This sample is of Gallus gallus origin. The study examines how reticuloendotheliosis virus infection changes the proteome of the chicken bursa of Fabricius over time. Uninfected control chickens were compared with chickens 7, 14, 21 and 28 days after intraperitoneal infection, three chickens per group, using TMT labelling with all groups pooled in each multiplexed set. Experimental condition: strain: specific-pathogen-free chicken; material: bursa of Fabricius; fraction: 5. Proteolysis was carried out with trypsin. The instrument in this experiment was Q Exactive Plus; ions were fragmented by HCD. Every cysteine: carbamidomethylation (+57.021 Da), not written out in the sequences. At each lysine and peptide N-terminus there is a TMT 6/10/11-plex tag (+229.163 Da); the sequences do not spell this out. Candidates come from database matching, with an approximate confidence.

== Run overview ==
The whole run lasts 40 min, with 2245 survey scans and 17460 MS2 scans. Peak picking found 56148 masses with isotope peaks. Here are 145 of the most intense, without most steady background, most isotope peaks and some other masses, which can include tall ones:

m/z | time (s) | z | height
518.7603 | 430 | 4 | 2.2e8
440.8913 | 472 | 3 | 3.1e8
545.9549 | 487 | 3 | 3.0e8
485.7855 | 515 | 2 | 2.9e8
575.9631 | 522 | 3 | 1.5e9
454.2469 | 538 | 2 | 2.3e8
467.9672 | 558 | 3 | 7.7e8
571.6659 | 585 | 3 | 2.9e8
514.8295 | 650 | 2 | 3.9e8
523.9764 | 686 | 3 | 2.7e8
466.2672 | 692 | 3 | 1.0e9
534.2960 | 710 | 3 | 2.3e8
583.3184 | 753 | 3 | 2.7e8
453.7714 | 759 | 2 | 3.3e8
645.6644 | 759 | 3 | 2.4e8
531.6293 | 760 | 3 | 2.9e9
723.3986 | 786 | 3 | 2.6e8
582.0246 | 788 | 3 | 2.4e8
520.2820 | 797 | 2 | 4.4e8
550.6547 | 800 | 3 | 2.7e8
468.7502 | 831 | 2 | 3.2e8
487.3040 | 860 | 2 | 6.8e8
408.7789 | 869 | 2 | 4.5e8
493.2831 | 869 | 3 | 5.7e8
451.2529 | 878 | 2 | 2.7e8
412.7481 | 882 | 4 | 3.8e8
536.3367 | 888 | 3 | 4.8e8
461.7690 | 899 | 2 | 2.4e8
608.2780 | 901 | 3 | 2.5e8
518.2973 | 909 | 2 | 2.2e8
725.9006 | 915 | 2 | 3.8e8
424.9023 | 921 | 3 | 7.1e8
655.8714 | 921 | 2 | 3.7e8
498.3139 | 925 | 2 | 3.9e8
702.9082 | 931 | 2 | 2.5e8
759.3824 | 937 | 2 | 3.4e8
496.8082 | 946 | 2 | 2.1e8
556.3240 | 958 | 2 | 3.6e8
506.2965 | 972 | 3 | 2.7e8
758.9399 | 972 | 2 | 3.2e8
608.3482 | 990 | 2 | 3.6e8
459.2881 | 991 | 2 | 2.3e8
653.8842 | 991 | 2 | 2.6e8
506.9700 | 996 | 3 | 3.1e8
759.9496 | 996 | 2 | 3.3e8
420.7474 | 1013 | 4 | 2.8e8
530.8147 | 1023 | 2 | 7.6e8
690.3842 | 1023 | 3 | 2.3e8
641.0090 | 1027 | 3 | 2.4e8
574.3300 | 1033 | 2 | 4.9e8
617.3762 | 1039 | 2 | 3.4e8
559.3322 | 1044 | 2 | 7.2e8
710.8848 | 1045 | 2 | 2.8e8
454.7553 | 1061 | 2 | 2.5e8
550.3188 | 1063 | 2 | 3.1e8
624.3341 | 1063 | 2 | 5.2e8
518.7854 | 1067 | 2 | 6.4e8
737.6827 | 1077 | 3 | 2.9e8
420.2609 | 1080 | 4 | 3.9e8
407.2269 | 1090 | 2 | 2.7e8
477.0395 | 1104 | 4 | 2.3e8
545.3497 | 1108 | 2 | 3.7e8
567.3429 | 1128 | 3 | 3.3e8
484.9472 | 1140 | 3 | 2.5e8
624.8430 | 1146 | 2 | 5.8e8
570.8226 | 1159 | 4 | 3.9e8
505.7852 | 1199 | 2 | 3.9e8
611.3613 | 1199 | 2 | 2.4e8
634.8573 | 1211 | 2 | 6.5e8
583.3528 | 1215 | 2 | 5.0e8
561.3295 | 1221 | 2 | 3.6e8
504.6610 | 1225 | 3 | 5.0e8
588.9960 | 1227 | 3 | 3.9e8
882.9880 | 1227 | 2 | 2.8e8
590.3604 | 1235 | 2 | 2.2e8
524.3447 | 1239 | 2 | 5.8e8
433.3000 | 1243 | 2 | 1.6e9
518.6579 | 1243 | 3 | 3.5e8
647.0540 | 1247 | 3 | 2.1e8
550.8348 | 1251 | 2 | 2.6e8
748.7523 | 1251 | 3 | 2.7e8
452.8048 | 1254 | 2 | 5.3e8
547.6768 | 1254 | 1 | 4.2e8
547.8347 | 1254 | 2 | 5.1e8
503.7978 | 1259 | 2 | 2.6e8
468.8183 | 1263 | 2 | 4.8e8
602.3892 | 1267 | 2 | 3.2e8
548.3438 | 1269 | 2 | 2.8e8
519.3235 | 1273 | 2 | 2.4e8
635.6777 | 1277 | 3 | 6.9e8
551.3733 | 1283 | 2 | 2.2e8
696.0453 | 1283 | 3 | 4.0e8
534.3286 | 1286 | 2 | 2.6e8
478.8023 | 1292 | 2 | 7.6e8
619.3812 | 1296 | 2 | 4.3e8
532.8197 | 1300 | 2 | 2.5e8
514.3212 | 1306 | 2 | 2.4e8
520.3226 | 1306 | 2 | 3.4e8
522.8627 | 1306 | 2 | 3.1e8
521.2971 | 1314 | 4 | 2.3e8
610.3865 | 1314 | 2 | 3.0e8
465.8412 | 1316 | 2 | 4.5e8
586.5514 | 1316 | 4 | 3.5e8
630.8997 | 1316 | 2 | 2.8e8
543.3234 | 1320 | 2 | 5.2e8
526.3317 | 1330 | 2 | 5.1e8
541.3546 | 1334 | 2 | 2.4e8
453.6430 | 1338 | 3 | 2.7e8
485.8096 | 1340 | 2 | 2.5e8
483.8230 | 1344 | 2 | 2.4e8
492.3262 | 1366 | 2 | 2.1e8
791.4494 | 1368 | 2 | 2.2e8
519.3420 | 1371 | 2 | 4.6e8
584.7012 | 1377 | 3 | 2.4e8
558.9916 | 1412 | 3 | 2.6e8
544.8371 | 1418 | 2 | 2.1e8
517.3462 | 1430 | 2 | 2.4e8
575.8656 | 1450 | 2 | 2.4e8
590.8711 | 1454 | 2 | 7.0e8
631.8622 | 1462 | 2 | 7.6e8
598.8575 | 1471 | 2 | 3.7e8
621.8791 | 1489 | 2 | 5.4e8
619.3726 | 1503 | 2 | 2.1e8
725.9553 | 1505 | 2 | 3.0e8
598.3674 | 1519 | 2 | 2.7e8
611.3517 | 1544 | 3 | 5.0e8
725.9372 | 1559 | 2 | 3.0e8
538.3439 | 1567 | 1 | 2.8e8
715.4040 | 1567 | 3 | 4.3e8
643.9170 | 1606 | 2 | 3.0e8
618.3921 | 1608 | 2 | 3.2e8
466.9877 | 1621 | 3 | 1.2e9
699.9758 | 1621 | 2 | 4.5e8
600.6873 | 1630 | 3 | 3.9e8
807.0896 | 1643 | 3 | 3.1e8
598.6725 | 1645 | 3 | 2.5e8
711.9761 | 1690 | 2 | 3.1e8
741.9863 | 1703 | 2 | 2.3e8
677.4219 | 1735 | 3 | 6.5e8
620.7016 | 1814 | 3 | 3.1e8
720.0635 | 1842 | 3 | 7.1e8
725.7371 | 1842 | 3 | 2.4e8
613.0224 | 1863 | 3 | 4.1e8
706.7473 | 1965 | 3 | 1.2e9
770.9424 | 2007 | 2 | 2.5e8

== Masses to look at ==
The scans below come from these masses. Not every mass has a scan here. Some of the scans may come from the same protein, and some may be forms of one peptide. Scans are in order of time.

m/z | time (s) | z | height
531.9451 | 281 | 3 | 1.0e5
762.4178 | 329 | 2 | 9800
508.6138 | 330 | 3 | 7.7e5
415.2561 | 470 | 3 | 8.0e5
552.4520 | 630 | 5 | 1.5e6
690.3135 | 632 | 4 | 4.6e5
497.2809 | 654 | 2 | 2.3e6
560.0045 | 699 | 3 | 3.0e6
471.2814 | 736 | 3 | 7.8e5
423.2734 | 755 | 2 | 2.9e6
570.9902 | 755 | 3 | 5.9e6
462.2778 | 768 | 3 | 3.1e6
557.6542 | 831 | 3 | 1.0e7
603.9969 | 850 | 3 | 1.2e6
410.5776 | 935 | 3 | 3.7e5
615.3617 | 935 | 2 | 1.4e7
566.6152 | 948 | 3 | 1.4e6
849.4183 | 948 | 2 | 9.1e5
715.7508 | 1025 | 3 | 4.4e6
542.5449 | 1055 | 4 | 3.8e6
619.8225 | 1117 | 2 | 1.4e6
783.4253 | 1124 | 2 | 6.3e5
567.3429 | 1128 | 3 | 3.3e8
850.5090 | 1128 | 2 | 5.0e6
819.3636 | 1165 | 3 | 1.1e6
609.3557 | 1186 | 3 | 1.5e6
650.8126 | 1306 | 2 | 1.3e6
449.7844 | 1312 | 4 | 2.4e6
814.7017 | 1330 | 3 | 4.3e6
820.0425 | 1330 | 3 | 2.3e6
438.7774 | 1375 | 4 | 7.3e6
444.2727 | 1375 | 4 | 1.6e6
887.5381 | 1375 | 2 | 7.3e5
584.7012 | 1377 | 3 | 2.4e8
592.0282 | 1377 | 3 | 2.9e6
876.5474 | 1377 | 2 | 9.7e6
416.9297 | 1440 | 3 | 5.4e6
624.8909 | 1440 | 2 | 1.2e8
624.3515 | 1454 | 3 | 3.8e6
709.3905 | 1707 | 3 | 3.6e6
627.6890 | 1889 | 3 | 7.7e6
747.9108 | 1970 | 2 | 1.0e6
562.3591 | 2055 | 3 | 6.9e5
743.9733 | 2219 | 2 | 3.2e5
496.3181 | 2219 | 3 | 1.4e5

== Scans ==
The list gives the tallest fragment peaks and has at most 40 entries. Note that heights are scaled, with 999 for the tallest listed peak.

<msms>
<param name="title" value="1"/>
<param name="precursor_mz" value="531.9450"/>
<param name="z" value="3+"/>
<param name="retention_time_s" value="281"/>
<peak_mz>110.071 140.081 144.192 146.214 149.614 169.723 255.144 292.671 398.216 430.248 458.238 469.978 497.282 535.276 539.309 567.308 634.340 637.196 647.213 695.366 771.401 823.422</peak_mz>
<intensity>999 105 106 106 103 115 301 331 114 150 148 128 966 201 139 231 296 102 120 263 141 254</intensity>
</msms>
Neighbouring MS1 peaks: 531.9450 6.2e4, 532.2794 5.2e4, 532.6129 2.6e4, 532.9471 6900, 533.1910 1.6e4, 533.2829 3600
Matched peaks: y4 (497.282) | y5 (634.340) | y6 (771.401) | b2 (430.248) | b3 (567.308) | b4 (695.366) | b5 (823.422) | y2-NH3 (255.144) | a3 (539.309) | immonium H (110.071)
Suggested sequence: AEHQQHHPQPR - 0.99

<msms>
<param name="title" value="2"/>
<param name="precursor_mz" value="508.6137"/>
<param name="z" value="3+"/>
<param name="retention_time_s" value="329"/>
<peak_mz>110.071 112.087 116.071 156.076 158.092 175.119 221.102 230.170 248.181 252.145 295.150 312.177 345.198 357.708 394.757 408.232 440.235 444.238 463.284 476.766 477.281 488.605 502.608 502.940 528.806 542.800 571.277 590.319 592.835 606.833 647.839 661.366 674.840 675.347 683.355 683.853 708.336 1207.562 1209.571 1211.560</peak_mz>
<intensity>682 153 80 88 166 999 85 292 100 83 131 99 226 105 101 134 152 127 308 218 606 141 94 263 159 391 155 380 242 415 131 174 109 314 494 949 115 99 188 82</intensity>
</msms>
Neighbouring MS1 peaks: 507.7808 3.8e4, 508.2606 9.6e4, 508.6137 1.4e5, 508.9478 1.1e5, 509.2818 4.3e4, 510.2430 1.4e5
Matched peaks: y1 (175.119) | y2 (312.177) | y3 (440.235) | y4 (571.277) | y5 (708.336) | y7^2 (590.319) | b1 (345.198) | b4^2 (477.281) | b5^2 (542.800) | b6^2 (606.833) | y1-NH3 (158.092) | y2-NH3 (295.150) | prec-H2O^3 (502.608) | prec-NH3^3 (502.940) | immonium H (110.071) | immonium R-NH3 (112.087) | cleaved tag (230.170)
Suggested sequence: DKNHMQHR - 0.99

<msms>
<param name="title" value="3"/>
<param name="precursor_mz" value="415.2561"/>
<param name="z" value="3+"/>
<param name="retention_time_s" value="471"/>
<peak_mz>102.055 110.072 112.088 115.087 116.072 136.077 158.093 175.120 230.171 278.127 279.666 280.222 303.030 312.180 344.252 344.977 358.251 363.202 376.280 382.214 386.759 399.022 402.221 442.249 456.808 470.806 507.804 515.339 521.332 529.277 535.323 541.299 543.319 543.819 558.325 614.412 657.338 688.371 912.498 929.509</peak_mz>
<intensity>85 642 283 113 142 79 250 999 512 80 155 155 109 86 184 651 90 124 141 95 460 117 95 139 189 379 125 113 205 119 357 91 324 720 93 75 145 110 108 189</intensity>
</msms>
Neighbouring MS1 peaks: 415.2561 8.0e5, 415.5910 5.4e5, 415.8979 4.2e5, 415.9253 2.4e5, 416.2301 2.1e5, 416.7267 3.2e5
Matched peaks: y1 (175.120) | y5 (529.277) | y7 (657.338) | b3^2 (358.251) | b4^2 (386.759) | b6^2 (470.806) | b7^2 (535.323) | y1-NH3 (158.093) | immonium E (102.055) | immonium R-NH3 (112.088) | cleaved tag (230.171)
Suggested sequence: KGAGPAER - 0.95

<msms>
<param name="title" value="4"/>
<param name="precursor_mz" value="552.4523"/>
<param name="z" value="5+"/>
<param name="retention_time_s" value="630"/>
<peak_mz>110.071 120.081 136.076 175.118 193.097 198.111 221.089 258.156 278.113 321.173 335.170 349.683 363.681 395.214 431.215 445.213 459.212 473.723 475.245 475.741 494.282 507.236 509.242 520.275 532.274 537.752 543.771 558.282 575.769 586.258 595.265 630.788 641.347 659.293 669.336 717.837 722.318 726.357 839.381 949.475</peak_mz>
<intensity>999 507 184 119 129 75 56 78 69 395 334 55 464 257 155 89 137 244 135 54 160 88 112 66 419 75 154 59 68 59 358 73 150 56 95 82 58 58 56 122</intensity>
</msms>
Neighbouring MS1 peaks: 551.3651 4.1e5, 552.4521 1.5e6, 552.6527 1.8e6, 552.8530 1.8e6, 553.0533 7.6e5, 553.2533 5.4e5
Matched peaks: y1 (175.118) | y3 (459.212) | y4 (558.282) | y9^2 (507.236) | y10^2 (575.769) | b4 (532.274) | b5 (669.336) | b5^2 (335.170) | b6 (726.357) | b6^2 (363.681) | b7^2 (445.213) | b8^2 (473.723) | b9^2 (509.242) | b10^2 (537.752) | b11^2 (595.265) | b12^2 (630.788) | b13^2 (659.293) | y2-CH4SO (258.156) | y3-CH4SO (395.214) | y4-CH4SO (494.282) | y5-CH4SO (641.347) | y9-CH4SO (949.475) | y10-CH4SO^2 (543.771) | b11-H2O^2 (586.258) | b15-H2O^2 (722.318) | int(GYG) (278.113) | immonium H (110.071) | immonium F (120.081) | immonium Y (136.076)
Suggested sequence: GMGGHGYGAGDAGSGFHGGGHFVHM(ox)R - 0.99

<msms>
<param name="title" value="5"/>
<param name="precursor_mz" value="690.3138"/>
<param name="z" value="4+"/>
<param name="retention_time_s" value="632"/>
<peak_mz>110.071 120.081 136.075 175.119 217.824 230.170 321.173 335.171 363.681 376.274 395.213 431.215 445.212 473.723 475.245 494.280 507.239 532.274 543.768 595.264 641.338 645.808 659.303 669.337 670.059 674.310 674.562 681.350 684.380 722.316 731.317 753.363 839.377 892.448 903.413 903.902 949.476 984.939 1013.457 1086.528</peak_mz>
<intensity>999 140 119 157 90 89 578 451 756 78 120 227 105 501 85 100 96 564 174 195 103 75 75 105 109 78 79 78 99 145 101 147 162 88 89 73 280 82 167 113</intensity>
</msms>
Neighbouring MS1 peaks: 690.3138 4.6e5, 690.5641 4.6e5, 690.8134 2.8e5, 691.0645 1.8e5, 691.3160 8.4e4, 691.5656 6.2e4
The same neutral mass as scan 4, at another charge and at about the same time. Recurring here: scan 4's b5^2, b6^2, b7^2, b8^2, b11^2, b13^2, y1 and y9^2.
Matched peaks: y1 (175.119) | y9 (1013.457) | y9^2 (507.239) | b3 (475.245) | b4 (532.274) | b5 (669.337) | b5^2 (335.171) | b6^2 (363.681) | b7^2 (445.212) | b8^2 (473.723) | b11^2 (595.264) | b13^2 (659.303) | b15^2 (731.317) | y3-CH4SO (395.213) | y4-CH4SO (494.280) | y8-CH4SO (892.448) | y9-CH4SO (949.476) | y10-CH4SO (1086.528) | b15-H2O^2 (722.316) | a5 (641.338) | prec-CH4SO^4 (674.310) | immonium H (110.071) | immonium F (120.081) | immonium Y (136.075) | cleaved tag (230.170) | prec-CH4SO^4 isotope (674.562)
Suggested sequence: GMGGHGYGAGDAGSGFHGGGHFVHM(ox)R - 0.90

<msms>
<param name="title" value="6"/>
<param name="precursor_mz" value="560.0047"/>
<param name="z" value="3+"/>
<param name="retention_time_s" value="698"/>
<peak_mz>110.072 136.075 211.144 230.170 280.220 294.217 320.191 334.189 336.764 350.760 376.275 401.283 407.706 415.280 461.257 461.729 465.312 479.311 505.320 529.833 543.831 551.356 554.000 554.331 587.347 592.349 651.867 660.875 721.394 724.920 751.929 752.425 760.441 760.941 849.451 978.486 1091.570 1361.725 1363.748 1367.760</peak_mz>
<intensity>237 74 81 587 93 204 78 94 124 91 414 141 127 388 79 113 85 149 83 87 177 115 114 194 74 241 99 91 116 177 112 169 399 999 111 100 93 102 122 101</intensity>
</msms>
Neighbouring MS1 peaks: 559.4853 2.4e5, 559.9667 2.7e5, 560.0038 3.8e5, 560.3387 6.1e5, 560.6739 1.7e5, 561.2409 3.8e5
Matched peaks: y1 (376.275) | y2 (505.320) | y3 (592.349) | y4 (721.394) | y5 (849.451) | y6 (978.486) | y7 (1091.570) | b1^2 (294.217) | b2^2 (350.760) | b3^2 (415.280) | b4^2 (479.311) | b5^2 (543.831) | b6^2 (587.347) | b7^2 (651.867) | prec-H2O^3 (554.000) | prec-NH3^3 (554.331) | cleaved tag (230.170)
Suggested sequence: KIEQESEK - 0.99

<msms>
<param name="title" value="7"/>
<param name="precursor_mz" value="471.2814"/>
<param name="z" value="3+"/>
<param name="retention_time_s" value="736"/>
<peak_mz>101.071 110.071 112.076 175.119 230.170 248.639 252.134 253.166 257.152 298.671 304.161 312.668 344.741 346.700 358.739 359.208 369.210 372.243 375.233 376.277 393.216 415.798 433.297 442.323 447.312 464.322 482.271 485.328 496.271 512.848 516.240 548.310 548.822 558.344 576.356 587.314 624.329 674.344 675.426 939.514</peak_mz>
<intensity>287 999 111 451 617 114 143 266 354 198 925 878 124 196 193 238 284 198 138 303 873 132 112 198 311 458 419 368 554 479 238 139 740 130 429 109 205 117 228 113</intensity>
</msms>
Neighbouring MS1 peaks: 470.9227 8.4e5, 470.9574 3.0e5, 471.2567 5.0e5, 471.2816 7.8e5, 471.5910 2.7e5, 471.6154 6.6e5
Matched peaks: y1 (376.277) | y2 (447.312) | y3 (576.356) | y4 (675.426) | b1 (359.208) | b2 (496.271) | b2^2 (248.639) | b3 (624.329) | b3^2 (312.668) | b4^2 (369.210) | y3-H2O (558.344) | immonium Q (101.071) | immonium H (110.071) | cleaved tag (230.170)
Suggested sequence: EHQLVEAK - 0.99
Probable second peptide in the scan: AALHDSPDLSR/3 at m/z 470.92, with y1 (175.119) | b2 (372.243) | y3 (375.233) | b3 (485.328) | y5 (587.314) | y6 (674.344)

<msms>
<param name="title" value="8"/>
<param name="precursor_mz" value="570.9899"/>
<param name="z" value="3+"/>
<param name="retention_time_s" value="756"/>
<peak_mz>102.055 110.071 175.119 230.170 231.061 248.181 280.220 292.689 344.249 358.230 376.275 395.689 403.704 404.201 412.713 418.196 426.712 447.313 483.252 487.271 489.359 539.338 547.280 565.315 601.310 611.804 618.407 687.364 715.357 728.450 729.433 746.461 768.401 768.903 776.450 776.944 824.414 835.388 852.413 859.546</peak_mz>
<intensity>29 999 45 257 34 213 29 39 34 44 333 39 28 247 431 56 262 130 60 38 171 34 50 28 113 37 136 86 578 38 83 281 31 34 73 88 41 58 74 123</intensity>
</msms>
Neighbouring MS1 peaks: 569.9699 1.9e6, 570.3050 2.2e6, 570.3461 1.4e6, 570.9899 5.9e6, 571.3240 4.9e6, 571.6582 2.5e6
Matched peaks: y1 (376.275) | y2 (489.359) | y3 (618.407) | y4 (746.461) | y5 (859.546) | b1 (358.230) | b2 (487.271) | b3 (601.310) | b4 (715.357) | b5 (852.413) | b5^2 (426.712) | b6^2 (483.252) | b7^2 (547.280) | b8^2 (611.804) | y4-H2O (728.450) | y4-NH3 (729.433) | b5-NH3 (835.388) | b5-NH3^2 (418.196) | a4 (687.364) | prec-NH3^3 (565.315) | immonium E (102.055) | immonium H (110.071) | cleaved tag (230.170)
Suggested sequence: QENNHLQEIK - 0.99

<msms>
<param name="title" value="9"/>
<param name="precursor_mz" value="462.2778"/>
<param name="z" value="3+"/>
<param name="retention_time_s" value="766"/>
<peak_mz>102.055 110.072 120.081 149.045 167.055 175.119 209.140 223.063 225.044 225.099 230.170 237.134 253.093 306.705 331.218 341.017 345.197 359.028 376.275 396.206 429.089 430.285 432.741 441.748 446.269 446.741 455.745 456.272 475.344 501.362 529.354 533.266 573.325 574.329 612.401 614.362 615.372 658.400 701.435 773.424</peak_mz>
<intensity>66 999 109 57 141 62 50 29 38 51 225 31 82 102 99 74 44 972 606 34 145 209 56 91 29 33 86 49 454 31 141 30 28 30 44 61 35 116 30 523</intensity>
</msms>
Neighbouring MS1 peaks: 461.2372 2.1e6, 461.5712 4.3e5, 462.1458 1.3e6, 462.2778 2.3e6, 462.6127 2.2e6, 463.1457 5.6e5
Matched peaks: y1 (376.275) | y2 (475.344) | y3 (612.401) | y3^2 (306.705) | b1 (331.218) | b2 (430.285) | b3 (529.354) | b4 (658.400) | b5 (773.424) | b6^2 (455.745) | b6-H2O^2 (446.741) | a3 (501.362) | prec-H2O^3 (456.272) | int(HV-CO) (209.140) | int(DH-CO) (225.099) | int(HV) (237.134) | int(DH) (253.093) | immonium E (102.055) | immonium H (110.072) | cleaved tag (230.170)
Suggested sequence: TVVEDHVK - 0.99

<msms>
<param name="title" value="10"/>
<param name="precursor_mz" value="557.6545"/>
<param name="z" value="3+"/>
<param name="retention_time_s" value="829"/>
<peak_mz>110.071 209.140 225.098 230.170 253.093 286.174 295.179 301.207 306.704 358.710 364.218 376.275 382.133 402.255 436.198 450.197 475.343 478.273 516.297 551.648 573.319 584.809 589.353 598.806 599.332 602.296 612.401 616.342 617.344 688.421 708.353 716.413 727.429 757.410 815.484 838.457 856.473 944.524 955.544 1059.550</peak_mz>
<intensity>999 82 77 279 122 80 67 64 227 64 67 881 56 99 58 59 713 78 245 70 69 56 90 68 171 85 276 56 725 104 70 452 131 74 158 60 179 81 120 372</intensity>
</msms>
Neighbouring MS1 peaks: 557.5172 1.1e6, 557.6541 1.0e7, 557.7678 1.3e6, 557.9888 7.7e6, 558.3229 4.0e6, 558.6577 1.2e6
Against scan 9, this peptide measures about 286.13 Da heavier. Shared peaks include that scan's y1, y2, y3 and y3^2. Shifted by that mass: scan 9's b1 to 617.344 (b4 here), b2 to 716.413 (b5 here), b3 to 815.484 (b6 here), b4 to 944.524 (b7 here), b5 to 1059.550 (b8 here).
Matched peaks: y1 (376.275) | y2 (475.343) | y3 (612.401) | y3^2 (306.704) | y4 (727.429) | y4^2 (364.218) | y5 (856.473) | y6 (955.544) | y6^2 (478.273) | b1 (301.207) | b2 (402.255) | b3 (516.297) | b4 (617.344) | b5 (716.413) | b6 (815.484) | b7 (944.524) | b8 (1059.550) | b9^2 (598.806) | y5-H2O (838.457) | b4-H2O (599.332) | a4 (589.353) | a5 (688.421) | prec-H2O^3 (551.648) | int(DH-CO) (225.098) | int(DH) (253.093) | int(EDH) (382.133) | immonium H (110.071) | cleaved tag (230.170)
Suggested sequence: ATNTVVEDHVK - 0.99

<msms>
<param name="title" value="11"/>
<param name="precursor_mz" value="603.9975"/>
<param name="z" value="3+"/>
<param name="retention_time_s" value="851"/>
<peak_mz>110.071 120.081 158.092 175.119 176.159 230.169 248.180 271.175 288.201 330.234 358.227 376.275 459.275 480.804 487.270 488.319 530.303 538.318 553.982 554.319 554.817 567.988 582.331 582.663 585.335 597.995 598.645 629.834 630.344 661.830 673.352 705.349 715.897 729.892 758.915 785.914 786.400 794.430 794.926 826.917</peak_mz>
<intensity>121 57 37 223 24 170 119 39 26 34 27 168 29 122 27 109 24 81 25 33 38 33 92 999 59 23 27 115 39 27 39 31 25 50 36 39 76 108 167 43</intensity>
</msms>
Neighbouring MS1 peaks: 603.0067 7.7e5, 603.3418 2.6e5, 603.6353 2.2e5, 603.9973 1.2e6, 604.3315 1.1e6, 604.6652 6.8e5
Matched peaks: y1 (175.119) | y2 (288.201) | y4 (488.319) | y6^2 (480.804) | y7^2 (538.318) | b1 (358.227) | b2 (487.270) | b7^2 (661.830) | b8^2 (705.349) | y1-NH3 (158.092) | y2-NH3 (271.175) | y5-H2O (585.335) | a1 (330.234) | a2 (459.275) | prec-CH4SO^3 (582.663) | prec-H2O^3 (597.995) | cleaved tag (230.169)
Suggested sequence: QEM(ox)TDKDSIIR - 0.99

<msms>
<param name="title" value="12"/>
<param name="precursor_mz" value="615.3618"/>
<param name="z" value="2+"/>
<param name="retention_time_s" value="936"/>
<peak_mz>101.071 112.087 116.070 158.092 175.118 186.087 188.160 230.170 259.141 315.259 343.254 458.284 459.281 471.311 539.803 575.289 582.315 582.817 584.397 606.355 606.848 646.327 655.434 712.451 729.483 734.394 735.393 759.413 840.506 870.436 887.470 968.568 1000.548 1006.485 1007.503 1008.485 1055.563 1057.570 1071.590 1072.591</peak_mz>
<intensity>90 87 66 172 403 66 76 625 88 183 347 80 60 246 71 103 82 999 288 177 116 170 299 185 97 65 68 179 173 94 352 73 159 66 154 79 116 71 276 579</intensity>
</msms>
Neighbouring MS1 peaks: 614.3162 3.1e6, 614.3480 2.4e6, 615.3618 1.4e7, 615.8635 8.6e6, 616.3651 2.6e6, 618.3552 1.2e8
Matched peaks: y1 (175.118) | y5 (575.289) | y6 (646.327) | y7 (759.413) | y8 (887.470) | b1 (343.254) | b2 (471.311) | b3 (584.397) | b4 (655.434) | b5 (712.451) | b6 (840.506) | b7 (968.568) | y1-NH3 (158.092) | y8-NH3 (870.436) | a1 (315.259) | prec-H2O^2 (606.355) | prec-NH3^2 (606.848) | int(GQ) (186.087) | immonium Q (101.071) | immonium R-NH3 (112.087) | cleaved tag (230.170)
Suggested sequence: LQLAGQQSR - 0.99

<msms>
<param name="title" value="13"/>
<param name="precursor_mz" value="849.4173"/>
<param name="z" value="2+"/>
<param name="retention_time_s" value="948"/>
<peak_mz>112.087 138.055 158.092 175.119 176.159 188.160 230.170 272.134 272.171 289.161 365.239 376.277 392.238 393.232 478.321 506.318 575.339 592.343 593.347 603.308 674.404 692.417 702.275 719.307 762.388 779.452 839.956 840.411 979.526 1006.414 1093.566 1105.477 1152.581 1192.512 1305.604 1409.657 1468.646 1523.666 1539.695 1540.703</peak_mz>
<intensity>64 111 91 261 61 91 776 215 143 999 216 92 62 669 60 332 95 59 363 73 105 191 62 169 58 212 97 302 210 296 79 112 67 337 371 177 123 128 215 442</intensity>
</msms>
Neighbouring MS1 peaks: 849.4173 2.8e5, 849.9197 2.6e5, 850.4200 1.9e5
Matched peaks: y1 (175.119) | y2 (289.161) | y6 (719.307) | y9 (1006.414) | y10 (1105.477) | y11 (1192.512) | y12 (1305.604) | b1 (393.232) | b2 (506.318) | b3 (593.347) | b4 (692.417) | b5 (779.452) | b7 (979.526) | b8 (1093.566) | b11 (1409.657) | y1-NH3 (158.092) | y2-NH3 (272.134) | y6-NH3 (702.275) | b3-H2O (575.339) | b4-H2O (674.404) | a1 (365.239) | a2 (478.321) | prec-H2O^2 (840.411) | immonium R-NH3 (112.087) | cleaved tag (230.170)
Suggested sequence: YLSVSAENSNDNR - 0.99

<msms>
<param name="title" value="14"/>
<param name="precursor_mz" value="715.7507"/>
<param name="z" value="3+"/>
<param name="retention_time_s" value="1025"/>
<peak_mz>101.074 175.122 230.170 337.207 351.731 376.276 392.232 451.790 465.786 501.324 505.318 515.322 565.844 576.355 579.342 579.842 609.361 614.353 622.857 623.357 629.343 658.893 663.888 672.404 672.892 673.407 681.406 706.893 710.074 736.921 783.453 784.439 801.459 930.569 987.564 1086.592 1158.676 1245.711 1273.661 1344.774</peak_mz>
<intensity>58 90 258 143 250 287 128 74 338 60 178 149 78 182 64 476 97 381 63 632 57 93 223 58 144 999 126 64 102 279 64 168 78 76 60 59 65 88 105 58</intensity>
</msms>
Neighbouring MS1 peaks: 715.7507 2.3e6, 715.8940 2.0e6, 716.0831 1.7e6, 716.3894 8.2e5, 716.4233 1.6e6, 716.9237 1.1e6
Matched peaks: y1 (376.276) | y2 (505.318) | y3 (576.355) | y4 (673.407) | y4^2 (337.207) | y5 (801.459) | y7 (987.564) | b2^2 (351.731) | b4 (930.569) | b4^2 (465.786) | b5^2 (515.322) | b6 (1158.676) | b6^2 (579.842) | b7 (1245.711) | b7^2 (623.357) | b8 (1344.774) | b8^2 (672.892) | b9^2 (736.921) | y5-H2O (783.453) | y5-NH3 (784.439) | y5-H2O^2 (392.232) | b7-H2O^2 (614.353) | b8-H2O^2 (663.888) | prec-NH3^3 (710.074) | cleaved tag (230.170)
Suggested sequence: KDVEVESVQPAEK - 0.99

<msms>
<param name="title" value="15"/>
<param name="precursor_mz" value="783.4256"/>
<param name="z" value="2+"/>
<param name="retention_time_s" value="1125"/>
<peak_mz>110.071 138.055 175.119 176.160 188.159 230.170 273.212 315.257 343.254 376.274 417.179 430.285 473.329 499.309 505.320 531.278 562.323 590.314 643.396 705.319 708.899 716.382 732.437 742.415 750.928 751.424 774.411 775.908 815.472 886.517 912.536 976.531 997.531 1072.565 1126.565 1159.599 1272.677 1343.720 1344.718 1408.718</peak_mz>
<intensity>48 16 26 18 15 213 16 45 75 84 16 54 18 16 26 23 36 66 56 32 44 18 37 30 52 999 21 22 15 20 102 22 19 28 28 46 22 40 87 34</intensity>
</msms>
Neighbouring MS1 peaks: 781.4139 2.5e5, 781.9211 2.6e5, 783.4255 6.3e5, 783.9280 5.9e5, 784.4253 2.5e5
Matched peaks: y1 (376.274) | y2 (505.320) | y5 (732.437) | y7 (976.531) | b1 (343.254) | b2 (430.285) | b3 (590.314) | y7-CH4SO (912.536) | y8-CH4SO (1072.565) | y9-CH4SO (1159.599) | b8-CH4SO (997.531) | b9-CH4SO (1126.565) | a1 (315.257) | a3 (562.323) | prec-CH4SO^2 (751.424) | prec-H2O^2 (774.411) | cleaved tag (230.170)
Suggested sequence: LSCPM(ox)GGLEK - 0.90

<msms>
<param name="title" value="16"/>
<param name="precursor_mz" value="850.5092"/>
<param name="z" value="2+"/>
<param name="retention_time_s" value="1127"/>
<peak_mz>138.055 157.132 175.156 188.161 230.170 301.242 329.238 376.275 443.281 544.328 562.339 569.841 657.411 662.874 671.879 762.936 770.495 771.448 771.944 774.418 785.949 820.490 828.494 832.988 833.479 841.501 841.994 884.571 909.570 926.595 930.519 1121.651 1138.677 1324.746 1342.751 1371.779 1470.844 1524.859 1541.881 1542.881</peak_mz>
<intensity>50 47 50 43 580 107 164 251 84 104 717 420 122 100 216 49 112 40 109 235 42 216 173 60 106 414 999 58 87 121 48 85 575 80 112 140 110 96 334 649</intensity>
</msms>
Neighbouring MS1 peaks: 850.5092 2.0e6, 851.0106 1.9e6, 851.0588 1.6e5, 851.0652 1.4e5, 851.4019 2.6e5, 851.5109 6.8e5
Matched peaks: y1 (376.275) | y3 (562.339) | y5 (774.418) | y6 (930.519) | y10 (1371.779) | b1 (329.238) | b2 (443.281) | b3 (544.328) | b4 (657.411) | b5 (770.495) | b6 (926.595) | b8 (1138.677) | b8^2 (569.841) | b10 (1324.746) | b10^2 (662.874) | b6-NH3 (909.570) | b8-NH3 (1121.651) | a1 (301.242) | prec-H2O^2 (841.501) | prec-NH3^2 (841.994) | cleaved tag (230.170)
Suggested sequence: VNTLIRPDGEK - 0.99

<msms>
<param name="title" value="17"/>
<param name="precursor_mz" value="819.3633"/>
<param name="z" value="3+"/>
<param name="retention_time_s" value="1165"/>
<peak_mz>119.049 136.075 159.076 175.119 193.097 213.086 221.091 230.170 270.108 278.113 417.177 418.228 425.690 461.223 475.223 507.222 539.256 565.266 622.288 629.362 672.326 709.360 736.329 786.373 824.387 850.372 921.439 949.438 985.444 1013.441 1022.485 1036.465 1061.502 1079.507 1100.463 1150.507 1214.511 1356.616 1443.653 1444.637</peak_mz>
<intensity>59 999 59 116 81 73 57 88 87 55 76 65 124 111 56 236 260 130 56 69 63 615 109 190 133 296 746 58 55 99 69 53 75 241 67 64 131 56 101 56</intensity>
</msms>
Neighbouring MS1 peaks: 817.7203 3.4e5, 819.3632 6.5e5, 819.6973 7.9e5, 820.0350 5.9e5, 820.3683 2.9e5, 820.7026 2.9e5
Matched peaks: y1 (175.119) | y5 (539.256) | y7 (709.360) | y8 (824.387) | y9 (921.439) | y9^2 (461.223) | y10 (1022.485) | y11 (1079.507) | y14 (1356.616) | y15 (1443.653) | b2 (418.228) | b3 (565.266) | b4 (622.288) | b5 (736.329) | b6 (850.372) | b7 (1013.441) | b8 (1100.463) | b10 (1214.511) | y11-H2O (1061.502) | b6-CH4SO (786.373) | b7-CH4SO (949.438) | b8-CH4SO (1036.465) | b10-CH4SO (1150.507) | a7 (985.444) | int(GT) (159.076) | int(GY-CO) (193.097) | int(PD) (213.086) | int(GY) (221.091) | int(PDG) (270.108) | int(NY) (278.113) | immonium Y (136.075) | cleaved tag (230.170)
Suggested sequence: MGM(ox)GNNYSGGYGTPDGLGGYSR - 0.85 or M(ox)GMGNNYSGGYGTPDGLGGYSR - 0.10

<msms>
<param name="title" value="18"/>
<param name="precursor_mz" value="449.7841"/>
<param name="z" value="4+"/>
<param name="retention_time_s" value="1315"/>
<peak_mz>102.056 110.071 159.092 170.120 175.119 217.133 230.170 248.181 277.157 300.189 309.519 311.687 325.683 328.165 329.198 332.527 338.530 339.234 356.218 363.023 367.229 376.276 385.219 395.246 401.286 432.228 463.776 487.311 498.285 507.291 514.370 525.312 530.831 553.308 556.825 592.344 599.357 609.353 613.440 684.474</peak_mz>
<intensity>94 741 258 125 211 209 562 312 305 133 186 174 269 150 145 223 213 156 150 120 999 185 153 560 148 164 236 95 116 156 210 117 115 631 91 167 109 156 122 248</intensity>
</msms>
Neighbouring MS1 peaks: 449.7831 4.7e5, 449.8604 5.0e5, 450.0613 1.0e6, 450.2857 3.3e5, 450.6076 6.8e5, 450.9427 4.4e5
Matched peaks: y1 (175.119) | y3 (401.286) | y4 (514.370) | y5 (613.440) | y6 (684.474) | b2 (432.228) | b3^2 (395.246) | b4^2 (463.776) | b4^3 (309.519) | b5^2 (507.291) | b5^3 (338.530) | b6^2 (556.825) | b7^2 (592.344) | b5-H2O^2 (498.285) | immonium H (110.071) | cleaved tag (230.170)
Suggested sequence: SDKHSVAVLLLR - 0.99

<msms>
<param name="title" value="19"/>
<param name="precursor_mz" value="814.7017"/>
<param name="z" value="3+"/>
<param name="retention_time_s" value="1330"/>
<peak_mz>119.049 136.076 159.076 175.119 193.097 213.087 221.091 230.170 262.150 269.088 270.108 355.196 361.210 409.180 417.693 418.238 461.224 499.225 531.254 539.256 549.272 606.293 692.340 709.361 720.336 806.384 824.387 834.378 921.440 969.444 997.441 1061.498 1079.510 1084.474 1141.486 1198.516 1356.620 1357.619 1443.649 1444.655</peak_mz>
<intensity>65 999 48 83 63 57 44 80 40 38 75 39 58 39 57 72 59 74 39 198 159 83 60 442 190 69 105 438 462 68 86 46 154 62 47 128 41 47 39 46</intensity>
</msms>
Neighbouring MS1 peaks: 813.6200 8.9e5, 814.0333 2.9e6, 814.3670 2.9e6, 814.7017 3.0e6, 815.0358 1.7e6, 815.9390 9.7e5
Matched peaks: y1 (175.119) | y2 (262.150) | y5 (539.256) | y7 (709.361) | y8 (824.387) | y9 (921.440) | y9^2 (461.224) | y11 (1079.510) | y14 (1356.620) | y15 (1443.649) | b1 (361.210) | b3 (549.272) | b4 (606.293) | b5 (720.336) | b6 (834.378) | b7 (997.441) | b8 (1084.474) | b9 (1141.486) | b10 (1198.516) | y7-NH3 (692.340) | y8-H2O (806.384) | y11-H2O (1061.498) | a7 (969.444) | int(GT) (159.076) | int(GY-CO) (193.097) | int(PD) (213.087) | int(GY) (221.091) | int(PDG) (270.108) | immonium Y (136.076) | cleaved tag (230.170) | y14 isotope (1357.619) | y15 isotope (1444.655)
Suggested sequence: MGMGNNYSGGYGTPDGLGGYSR picked at isotope +2 - 0.99

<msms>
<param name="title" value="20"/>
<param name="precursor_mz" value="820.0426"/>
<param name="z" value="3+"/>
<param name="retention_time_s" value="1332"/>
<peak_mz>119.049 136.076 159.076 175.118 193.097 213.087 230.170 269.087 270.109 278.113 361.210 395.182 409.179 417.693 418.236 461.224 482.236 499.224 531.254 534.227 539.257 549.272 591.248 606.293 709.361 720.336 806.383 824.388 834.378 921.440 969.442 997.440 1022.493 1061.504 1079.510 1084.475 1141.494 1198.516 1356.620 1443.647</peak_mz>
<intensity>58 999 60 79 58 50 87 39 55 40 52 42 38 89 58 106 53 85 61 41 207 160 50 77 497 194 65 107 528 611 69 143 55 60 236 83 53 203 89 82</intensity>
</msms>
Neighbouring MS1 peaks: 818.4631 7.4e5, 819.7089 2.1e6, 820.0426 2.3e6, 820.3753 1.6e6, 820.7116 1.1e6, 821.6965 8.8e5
Matched peaks: y1 (175.118) | y4 (482.236) | y5 (539.257) | y7 (709.361) | y8 (824.388) | b1 (361.210) | b2 (418.236) | b3 (549.272) | b4 (606.293) | b5 (720.336) | b6 (834.378) | b7 (997.440) | b8 (1084.475) | b9 (1141.494) | b10 (1198.516) | y8-H2O (806.383) | a7 (969.442) | int(GT) (159.076) | int(NY) (278.113) | immonium Y (136.076) | cleaved tag (230.170)
Suggested sequence: MGMGNNYSGGYGTP(ox)DGLGGYSR picked at isotope +2 - 0.90

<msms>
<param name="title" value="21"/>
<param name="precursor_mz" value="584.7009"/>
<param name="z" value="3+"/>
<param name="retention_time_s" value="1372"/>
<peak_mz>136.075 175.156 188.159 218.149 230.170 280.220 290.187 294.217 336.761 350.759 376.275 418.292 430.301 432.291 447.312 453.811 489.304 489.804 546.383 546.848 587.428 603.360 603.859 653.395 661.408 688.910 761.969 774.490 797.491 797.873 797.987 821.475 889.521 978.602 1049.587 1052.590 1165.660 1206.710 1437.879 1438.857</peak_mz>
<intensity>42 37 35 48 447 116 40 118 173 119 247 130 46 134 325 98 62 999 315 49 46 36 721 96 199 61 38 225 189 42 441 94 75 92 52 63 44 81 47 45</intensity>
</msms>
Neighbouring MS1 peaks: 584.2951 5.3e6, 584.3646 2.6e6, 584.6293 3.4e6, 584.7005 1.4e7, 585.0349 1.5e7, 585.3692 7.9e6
Matched peaks: y1 (376.275) | y2 (447.312) | y3 (546.383) | y4 (661.408) | y5 (774.490) | y6 (889.521) | y7 (1052.590) | y8 (1165.660) | b1 (587.428) | b1^2 (294.217) | b2^2 (350.759) | b3^2 (432.291) | b4 (978.602) | b4^2 (489.804) | b6 (1206.710) | b6^2 (603.859) | b7^2 (653.395) | b8^2 (688.910) | immonium Y (136.075) | cleaved tag (230.170)
Suggested sequence: KLYDIDVAK - 0.99

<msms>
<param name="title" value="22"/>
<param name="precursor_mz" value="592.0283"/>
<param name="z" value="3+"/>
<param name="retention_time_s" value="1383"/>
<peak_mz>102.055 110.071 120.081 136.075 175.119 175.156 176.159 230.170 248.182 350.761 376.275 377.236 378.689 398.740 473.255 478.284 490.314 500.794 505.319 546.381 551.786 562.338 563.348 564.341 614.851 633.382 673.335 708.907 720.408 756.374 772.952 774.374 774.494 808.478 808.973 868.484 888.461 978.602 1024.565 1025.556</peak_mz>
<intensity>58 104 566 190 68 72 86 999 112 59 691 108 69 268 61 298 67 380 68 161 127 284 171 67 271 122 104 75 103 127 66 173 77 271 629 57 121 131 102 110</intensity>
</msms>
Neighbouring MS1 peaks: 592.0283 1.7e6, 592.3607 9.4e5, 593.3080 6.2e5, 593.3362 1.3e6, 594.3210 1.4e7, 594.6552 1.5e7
Against scan 21, the neutral mass is about 21.98 Da heavier. Recurring here: that scan's b2^2, y1, y3 and y5. Moved by the same mass, divided by the ion's charge: that scan's b4^2 to 500.794, b6^2 to 614.851.
Matched peaks: y1 (376.275) | y3 (546.381) | y5 (774.494) | b2^2 (350.761) | b4^2 (500.794) | b6^2 (614.851) | immonium Y (136.075) | cleaved tag (230.170)
Suggested sequence: KLYDIDVAK + a sodium ion in place of a proton (+21.982 Da) (site open) - 0.90

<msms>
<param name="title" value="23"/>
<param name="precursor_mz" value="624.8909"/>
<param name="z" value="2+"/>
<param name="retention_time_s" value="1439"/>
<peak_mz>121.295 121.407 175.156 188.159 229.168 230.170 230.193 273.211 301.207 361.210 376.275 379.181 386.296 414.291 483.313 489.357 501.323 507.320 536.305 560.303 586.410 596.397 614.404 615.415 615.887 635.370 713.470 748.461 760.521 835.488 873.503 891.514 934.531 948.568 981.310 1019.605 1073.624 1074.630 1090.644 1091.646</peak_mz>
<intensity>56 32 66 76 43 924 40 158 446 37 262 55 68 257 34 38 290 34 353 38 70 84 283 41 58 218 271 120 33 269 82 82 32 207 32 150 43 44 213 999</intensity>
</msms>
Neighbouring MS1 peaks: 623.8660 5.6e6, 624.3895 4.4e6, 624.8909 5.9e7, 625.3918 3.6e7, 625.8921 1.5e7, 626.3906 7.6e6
Matched peaks: y1 (376.275) | y2 (536.305) | y3 (635.370) | y4 (748.461) | y5 (835.488) | y6 (948.568) | b1 (301.207) | b2 (414.291) | b3 (501.323) | b4 (614.404) | b5 (713.470) | b6 (873.503) | b3-H2O (483.313) | b4-H2O (596.397) | a1 (273.211) | a2 (386.296) | a4 (586.410) | prec-H2O^2 (615.887) | cleaved tag (230.170)
Suggested sequence: ALSLVCK - 0.99

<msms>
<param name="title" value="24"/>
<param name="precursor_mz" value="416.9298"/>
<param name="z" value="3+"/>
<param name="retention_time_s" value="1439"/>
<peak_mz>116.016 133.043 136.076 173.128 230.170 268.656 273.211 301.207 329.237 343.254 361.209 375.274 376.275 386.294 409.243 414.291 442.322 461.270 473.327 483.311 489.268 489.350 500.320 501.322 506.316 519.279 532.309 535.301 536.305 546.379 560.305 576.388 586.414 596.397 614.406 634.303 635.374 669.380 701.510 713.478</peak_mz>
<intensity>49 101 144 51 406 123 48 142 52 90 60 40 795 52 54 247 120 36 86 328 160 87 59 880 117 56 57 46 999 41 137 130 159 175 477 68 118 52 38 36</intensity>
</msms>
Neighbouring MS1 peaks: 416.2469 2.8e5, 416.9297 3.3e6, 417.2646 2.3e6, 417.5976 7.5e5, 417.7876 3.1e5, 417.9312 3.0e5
The same neutral mass as scan 23, in a different charge state and at about the same time. Shared peaks include that scan's b1, b2, b3, b4, b5, y1, y2 and y3.
Matched peaks: y1 (376.275) | y2 (536.305) | y2^2 (268.656) | y3 (635.374) | b1 (301.207) | b2 (414.291) | b3 (501.322) | b4 (614.406) | b5 (713.478) | y2-NH3 (519.279) | y5-H2O^2 (409.243) | b3-H2O (483.311) | b4-H2O (596.397) | a1 (273.211) | a2 (386.294) | a3 (473.327) | a4 (586.414) | immonium C(cam) (133.043) | cleaved tag (230.170)
Suggested sequence: ALSLVCK - 0.99

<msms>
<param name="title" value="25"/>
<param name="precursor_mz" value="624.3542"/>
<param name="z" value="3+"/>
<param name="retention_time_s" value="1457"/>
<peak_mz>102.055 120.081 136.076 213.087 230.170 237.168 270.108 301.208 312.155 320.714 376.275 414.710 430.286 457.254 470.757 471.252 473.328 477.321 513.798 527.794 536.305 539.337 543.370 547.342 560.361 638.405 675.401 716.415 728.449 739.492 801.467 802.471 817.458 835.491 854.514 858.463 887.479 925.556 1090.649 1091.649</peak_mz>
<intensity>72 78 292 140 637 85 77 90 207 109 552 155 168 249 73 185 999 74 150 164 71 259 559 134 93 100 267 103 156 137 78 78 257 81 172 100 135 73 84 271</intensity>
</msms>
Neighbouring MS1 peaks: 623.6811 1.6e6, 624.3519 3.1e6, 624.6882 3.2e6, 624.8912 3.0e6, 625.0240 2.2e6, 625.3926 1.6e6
Matched peaks: y1 (376.275) | y2 (473.328) | y2^2 (237.168) | y4 (716.415) | b2 (430.286) | b3 (543.370) | b5 (739.492) | b6 (854.514) | b7 (925.556) | int(PVD) (312.155) | immonium E (102.055) | cleaved tag (230.170)
Suggested sequence: VTLPVDATENEPK - 0.99

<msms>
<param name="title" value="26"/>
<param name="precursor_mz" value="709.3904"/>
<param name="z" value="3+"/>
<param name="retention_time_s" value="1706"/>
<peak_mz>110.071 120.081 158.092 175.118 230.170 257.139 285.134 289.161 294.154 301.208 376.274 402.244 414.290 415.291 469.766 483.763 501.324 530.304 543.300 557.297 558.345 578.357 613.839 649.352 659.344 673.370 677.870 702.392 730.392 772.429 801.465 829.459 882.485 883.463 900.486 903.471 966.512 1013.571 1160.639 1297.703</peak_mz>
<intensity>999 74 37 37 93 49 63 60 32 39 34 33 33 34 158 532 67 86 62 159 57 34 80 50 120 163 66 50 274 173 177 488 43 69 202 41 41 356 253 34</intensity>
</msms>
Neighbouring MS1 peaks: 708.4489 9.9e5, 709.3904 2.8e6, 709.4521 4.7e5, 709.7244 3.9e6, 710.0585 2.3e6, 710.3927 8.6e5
Matched peaks: y1 (175.118) | y3 (289.161) | y4 (402.244) | y5 (530.304) | y6 (659.344) | y7 (772.429) | y8 (900.486) | y9 (1013.571) | y10 (1160.639) | y11 (1297.703) | y11^2 (649.352) | b3 (501.324) | b4 (558.345) | b5 (673.370) | b6 (730.392) | b7 (829.459) | b8 (966.512) | b8^2 (483.763) | b9^2 (557.297) | b10^2 (613.839) | b11^2 (677.870) | y1-NH3 (158.092) | y5-NH3^2 (257.139) | y8-H2O (882.485) | y8-NH3 (883.463) | a6 (702.392) | a7 (801.465) | int(HF) (285.134) | int(GVH) (294.154) | immonium H (110.071) | immonium F (120.081) | cleaved tag (230.170)
Suggested sequence: TGIGN(deam)GVHFLQLEQIGGR - 0.99

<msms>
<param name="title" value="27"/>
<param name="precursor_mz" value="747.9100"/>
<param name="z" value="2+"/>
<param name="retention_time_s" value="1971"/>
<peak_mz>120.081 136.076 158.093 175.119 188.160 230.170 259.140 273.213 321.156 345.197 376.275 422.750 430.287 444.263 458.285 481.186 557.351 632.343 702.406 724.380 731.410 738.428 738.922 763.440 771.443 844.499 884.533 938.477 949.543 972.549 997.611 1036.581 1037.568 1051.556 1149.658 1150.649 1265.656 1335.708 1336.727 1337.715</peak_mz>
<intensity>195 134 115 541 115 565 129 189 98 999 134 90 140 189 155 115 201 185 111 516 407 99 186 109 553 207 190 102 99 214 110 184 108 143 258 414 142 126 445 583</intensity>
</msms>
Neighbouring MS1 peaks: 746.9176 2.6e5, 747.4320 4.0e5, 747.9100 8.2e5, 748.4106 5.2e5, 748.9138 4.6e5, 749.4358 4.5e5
Matched peaks: y1 (175.119) | y5 (724.380) | y7 (938.477) | y8 (1051.556) | b1 (345.197) | b2 (444.263) | b3 (557.351) | b5 (771.443) | b6 (884.533) | b7 (997.611) | y1-NH3 (158.093) | y2-NH3 (321.156) | y3-NH3 (481.186) | immonium Y (136.076) | cleaved tag (230.170)
Suggested sequence: DVIVDLLCYR - 0.99

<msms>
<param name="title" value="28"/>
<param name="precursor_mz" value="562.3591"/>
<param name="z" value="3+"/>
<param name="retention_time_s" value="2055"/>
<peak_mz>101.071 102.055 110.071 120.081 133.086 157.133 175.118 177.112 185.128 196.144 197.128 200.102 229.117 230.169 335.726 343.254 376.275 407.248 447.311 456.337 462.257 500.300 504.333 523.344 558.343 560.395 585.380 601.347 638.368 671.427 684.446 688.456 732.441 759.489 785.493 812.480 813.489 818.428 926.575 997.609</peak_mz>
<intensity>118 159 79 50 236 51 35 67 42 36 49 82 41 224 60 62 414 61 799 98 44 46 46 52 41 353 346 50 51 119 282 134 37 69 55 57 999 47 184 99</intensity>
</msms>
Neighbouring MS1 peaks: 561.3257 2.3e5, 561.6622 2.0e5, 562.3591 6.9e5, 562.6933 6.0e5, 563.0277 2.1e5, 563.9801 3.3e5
Matched peaks: y1 (376.275) | y2 (447.311) | y3 (560.395) | y4 (688.456) | y5 (759.489) | b1 (343.254) | b2 (456.337) | b3 (585.380) | b4 (684.446) | b5 (813.489) | b6 (926.575) | b7 (997.609) | y4-NH3 (671.427) | a5 (785.493) | int(LA-CO) (157.133) | int(LA) (185.128) | int(AQ) (200.102) | int(EV) (229.117) | immonium Q (101.071) | immonium E (102.055) | cleaved tag (230.169)
Suggested sequence: LLEVELAQLAK - 0.99

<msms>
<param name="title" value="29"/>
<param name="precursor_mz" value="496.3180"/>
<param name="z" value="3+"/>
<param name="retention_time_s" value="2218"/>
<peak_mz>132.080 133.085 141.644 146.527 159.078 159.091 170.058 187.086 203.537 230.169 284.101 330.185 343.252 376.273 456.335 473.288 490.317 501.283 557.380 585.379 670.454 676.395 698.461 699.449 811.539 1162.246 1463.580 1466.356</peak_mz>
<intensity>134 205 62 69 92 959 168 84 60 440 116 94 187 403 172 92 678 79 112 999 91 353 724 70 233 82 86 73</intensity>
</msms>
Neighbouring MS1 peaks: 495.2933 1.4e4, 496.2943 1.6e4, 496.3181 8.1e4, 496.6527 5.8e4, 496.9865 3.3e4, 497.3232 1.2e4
Matched peaks: y1 (376.273) | y2 (490.317) | y3 (676.395) | b1 (343.252) | b2 (456.335) | b3 (585.379) | b4 (698.461) | b5 (811.539) | y2-NH3 (473.288) | y3-NH3^2 (330.185) | a3 (557.380) | immonium W (159.091) | cleaved tag (230.169)
Suggested sequence: LLELLWNK - 0.99

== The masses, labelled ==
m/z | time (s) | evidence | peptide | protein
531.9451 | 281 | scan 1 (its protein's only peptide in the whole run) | AEHQQHHPQPR | PDE3B (rests on one peptide)
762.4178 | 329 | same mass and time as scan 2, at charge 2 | DKNHMQHR | RRM domain-containing protein (Q5F3D2)
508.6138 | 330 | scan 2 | DKNHMQHR | RRM domain-containing protein (Q5F3D2)
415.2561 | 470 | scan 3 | KGAGPAER | PREB
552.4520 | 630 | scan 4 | GMGGHGYGAGDAGSGFHGGGHFVHM(ox)R | RRM domain-containing protein (Q5F3D2)
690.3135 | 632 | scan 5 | GMGGHGYGAGDAGSGFHGGGHFVHM(ox)R | RRM domain-containing protein (Q5F3D2)
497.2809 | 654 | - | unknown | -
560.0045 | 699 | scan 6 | KIEQESEK | ROCK1
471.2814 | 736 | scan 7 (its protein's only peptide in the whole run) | EHQLVEAK | PDE4DIP (rests on one peptide)
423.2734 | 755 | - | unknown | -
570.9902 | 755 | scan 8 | QENNHLQEIK | a variant or close relative of ROCK1
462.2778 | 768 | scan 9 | TVVEDHVK | Ig-like domain-containing protein (A0A8V0XLK0)
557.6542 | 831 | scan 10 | ATNTVVEDHVK | Ig-like domain-containing protein (A0A8V0XLK0)
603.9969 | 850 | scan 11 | QEM(ox)TDKDSIIR | ROCK1
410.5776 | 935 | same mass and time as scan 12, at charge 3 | LQLAGQQSR | Itga5
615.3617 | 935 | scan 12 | LQLAGQQSR | Itga5
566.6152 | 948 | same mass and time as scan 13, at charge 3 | YLSVSAENSNDNR | ROCK1
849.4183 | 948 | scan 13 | YLSVSAENSNDNR | ROCK1
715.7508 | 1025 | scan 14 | KDVEVESVQPAEK | ROCK1
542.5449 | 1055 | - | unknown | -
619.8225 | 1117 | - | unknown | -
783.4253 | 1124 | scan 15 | LSCPM(ox)GGLEK | Itga5
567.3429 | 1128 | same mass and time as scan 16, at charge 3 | VNTLIRPDGEK | RPL23A
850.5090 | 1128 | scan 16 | VNTLIRPDGEK | RPL23A
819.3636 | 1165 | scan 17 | MGM(ox)GNNYSGGYGTPDGLGGYSR (site uncertain) | RRM domain-containing protein (Q5F3D2)
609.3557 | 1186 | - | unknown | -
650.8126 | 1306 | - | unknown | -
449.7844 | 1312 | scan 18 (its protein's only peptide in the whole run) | SDKHSVAVLLLR | NUDCD1 (rests on one peptide)
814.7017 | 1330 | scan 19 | MGMGNNYSGGYGTPDGLGGYSR picked at isotope +2 | RRM domain-containing protein (Q5F3D2)
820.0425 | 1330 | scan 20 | MGMGNNYSGGYGTP(ox)DGLGGYSR picked at isotope +2 | RRM domain-containing protein (Q5F3D2)
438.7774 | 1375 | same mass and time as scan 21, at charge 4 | KLYDIDVAK | RPL23A
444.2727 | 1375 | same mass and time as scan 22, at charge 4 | KLYDIDVAK with a sodium ion in place of a proton (+21.982 Da) (unlocalised) | RPL23A
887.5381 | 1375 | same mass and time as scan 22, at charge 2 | KLYDIDVAK with a sodium ion in place of a proton (+21.982 Da); the site is not settled | RPL23A
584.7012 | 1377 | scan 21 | KLYDIDVAK | RPL23A
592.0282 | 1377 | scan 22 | KLYDIDVAK with a sodium ion in place of a proton (+21.982 Da) (unlocalised) | RPL23A
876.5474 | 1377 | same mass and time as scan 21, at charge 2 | KLYDIDVAK | RPL23A
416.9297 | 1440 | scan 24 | ALSLVCK | Ig-like domain-containing protein (A0A8V0XLK0)
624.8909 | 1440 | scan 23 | ALSLVCK | Ig-like domain-containing protein (A0A8V0XLK0)
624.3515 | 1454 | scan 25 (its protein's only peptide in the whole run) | VTLPVDATENEPK | ARB2A (rests on one peptide)
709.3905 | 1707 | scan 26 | TGIGN(deam)GVHFLQLEQIGGR | PREB
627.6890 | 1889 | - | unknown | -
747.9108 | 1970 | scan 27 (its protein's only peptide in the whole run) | DVIVDLLCYR | DHTKD1 (rests on one peptide)
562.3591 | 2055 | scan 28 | LLEVELAQLAK | ROCK1
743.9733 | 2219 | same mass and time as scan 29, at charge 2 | LLELLWNK | COP9 signalosome complex subunit 5 (Q5ZLC3)
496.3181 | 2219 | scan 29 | LLELLWNK | COP9 signalosome complex subunit 5 (Q5ZLC3)

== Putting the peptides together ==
- Scans 2, 4, 5, 17, 19 and 20: 3 peptides of RRM domain-containing protein (RCJMB04_21b18, Q5F3D2). These scans cover residues 178-203, 257-264 and 298-319 of its 342 residues.
- Scans 3 and 26: 2 peptides of Prolactin regulatory element binding (PREB, A0A8V0XWC7). These scans cover residues 38-55 and 116-123 of its 492 residues.
- Scans 6, 8, 11, 13, 14 and 28: 6 peptides of Rho-associated protein kinase (ROCK1, A0A8V0XRE1) or of its close relatives.
- Scans 9, 10, 23 and 24: 3 peptides of Ig-like domain-containing protein (A0A8V0XLK0). These scans cover residues 36-42 and 328-338 of its 568 residues.
- Scans 12 and 15: 2 peptides of Integrin alpha 5 (Itga5, X2C5I8). These scans cover residues 882-890 and 923-932 of its 1053 residues.
- Scans 16, 21 and 22: 2 peptides of Large ribosomal subunit protein uL23 (RPL23A, A0A8V1AGP8). These scans cover residues 114-133 of its 155 residues.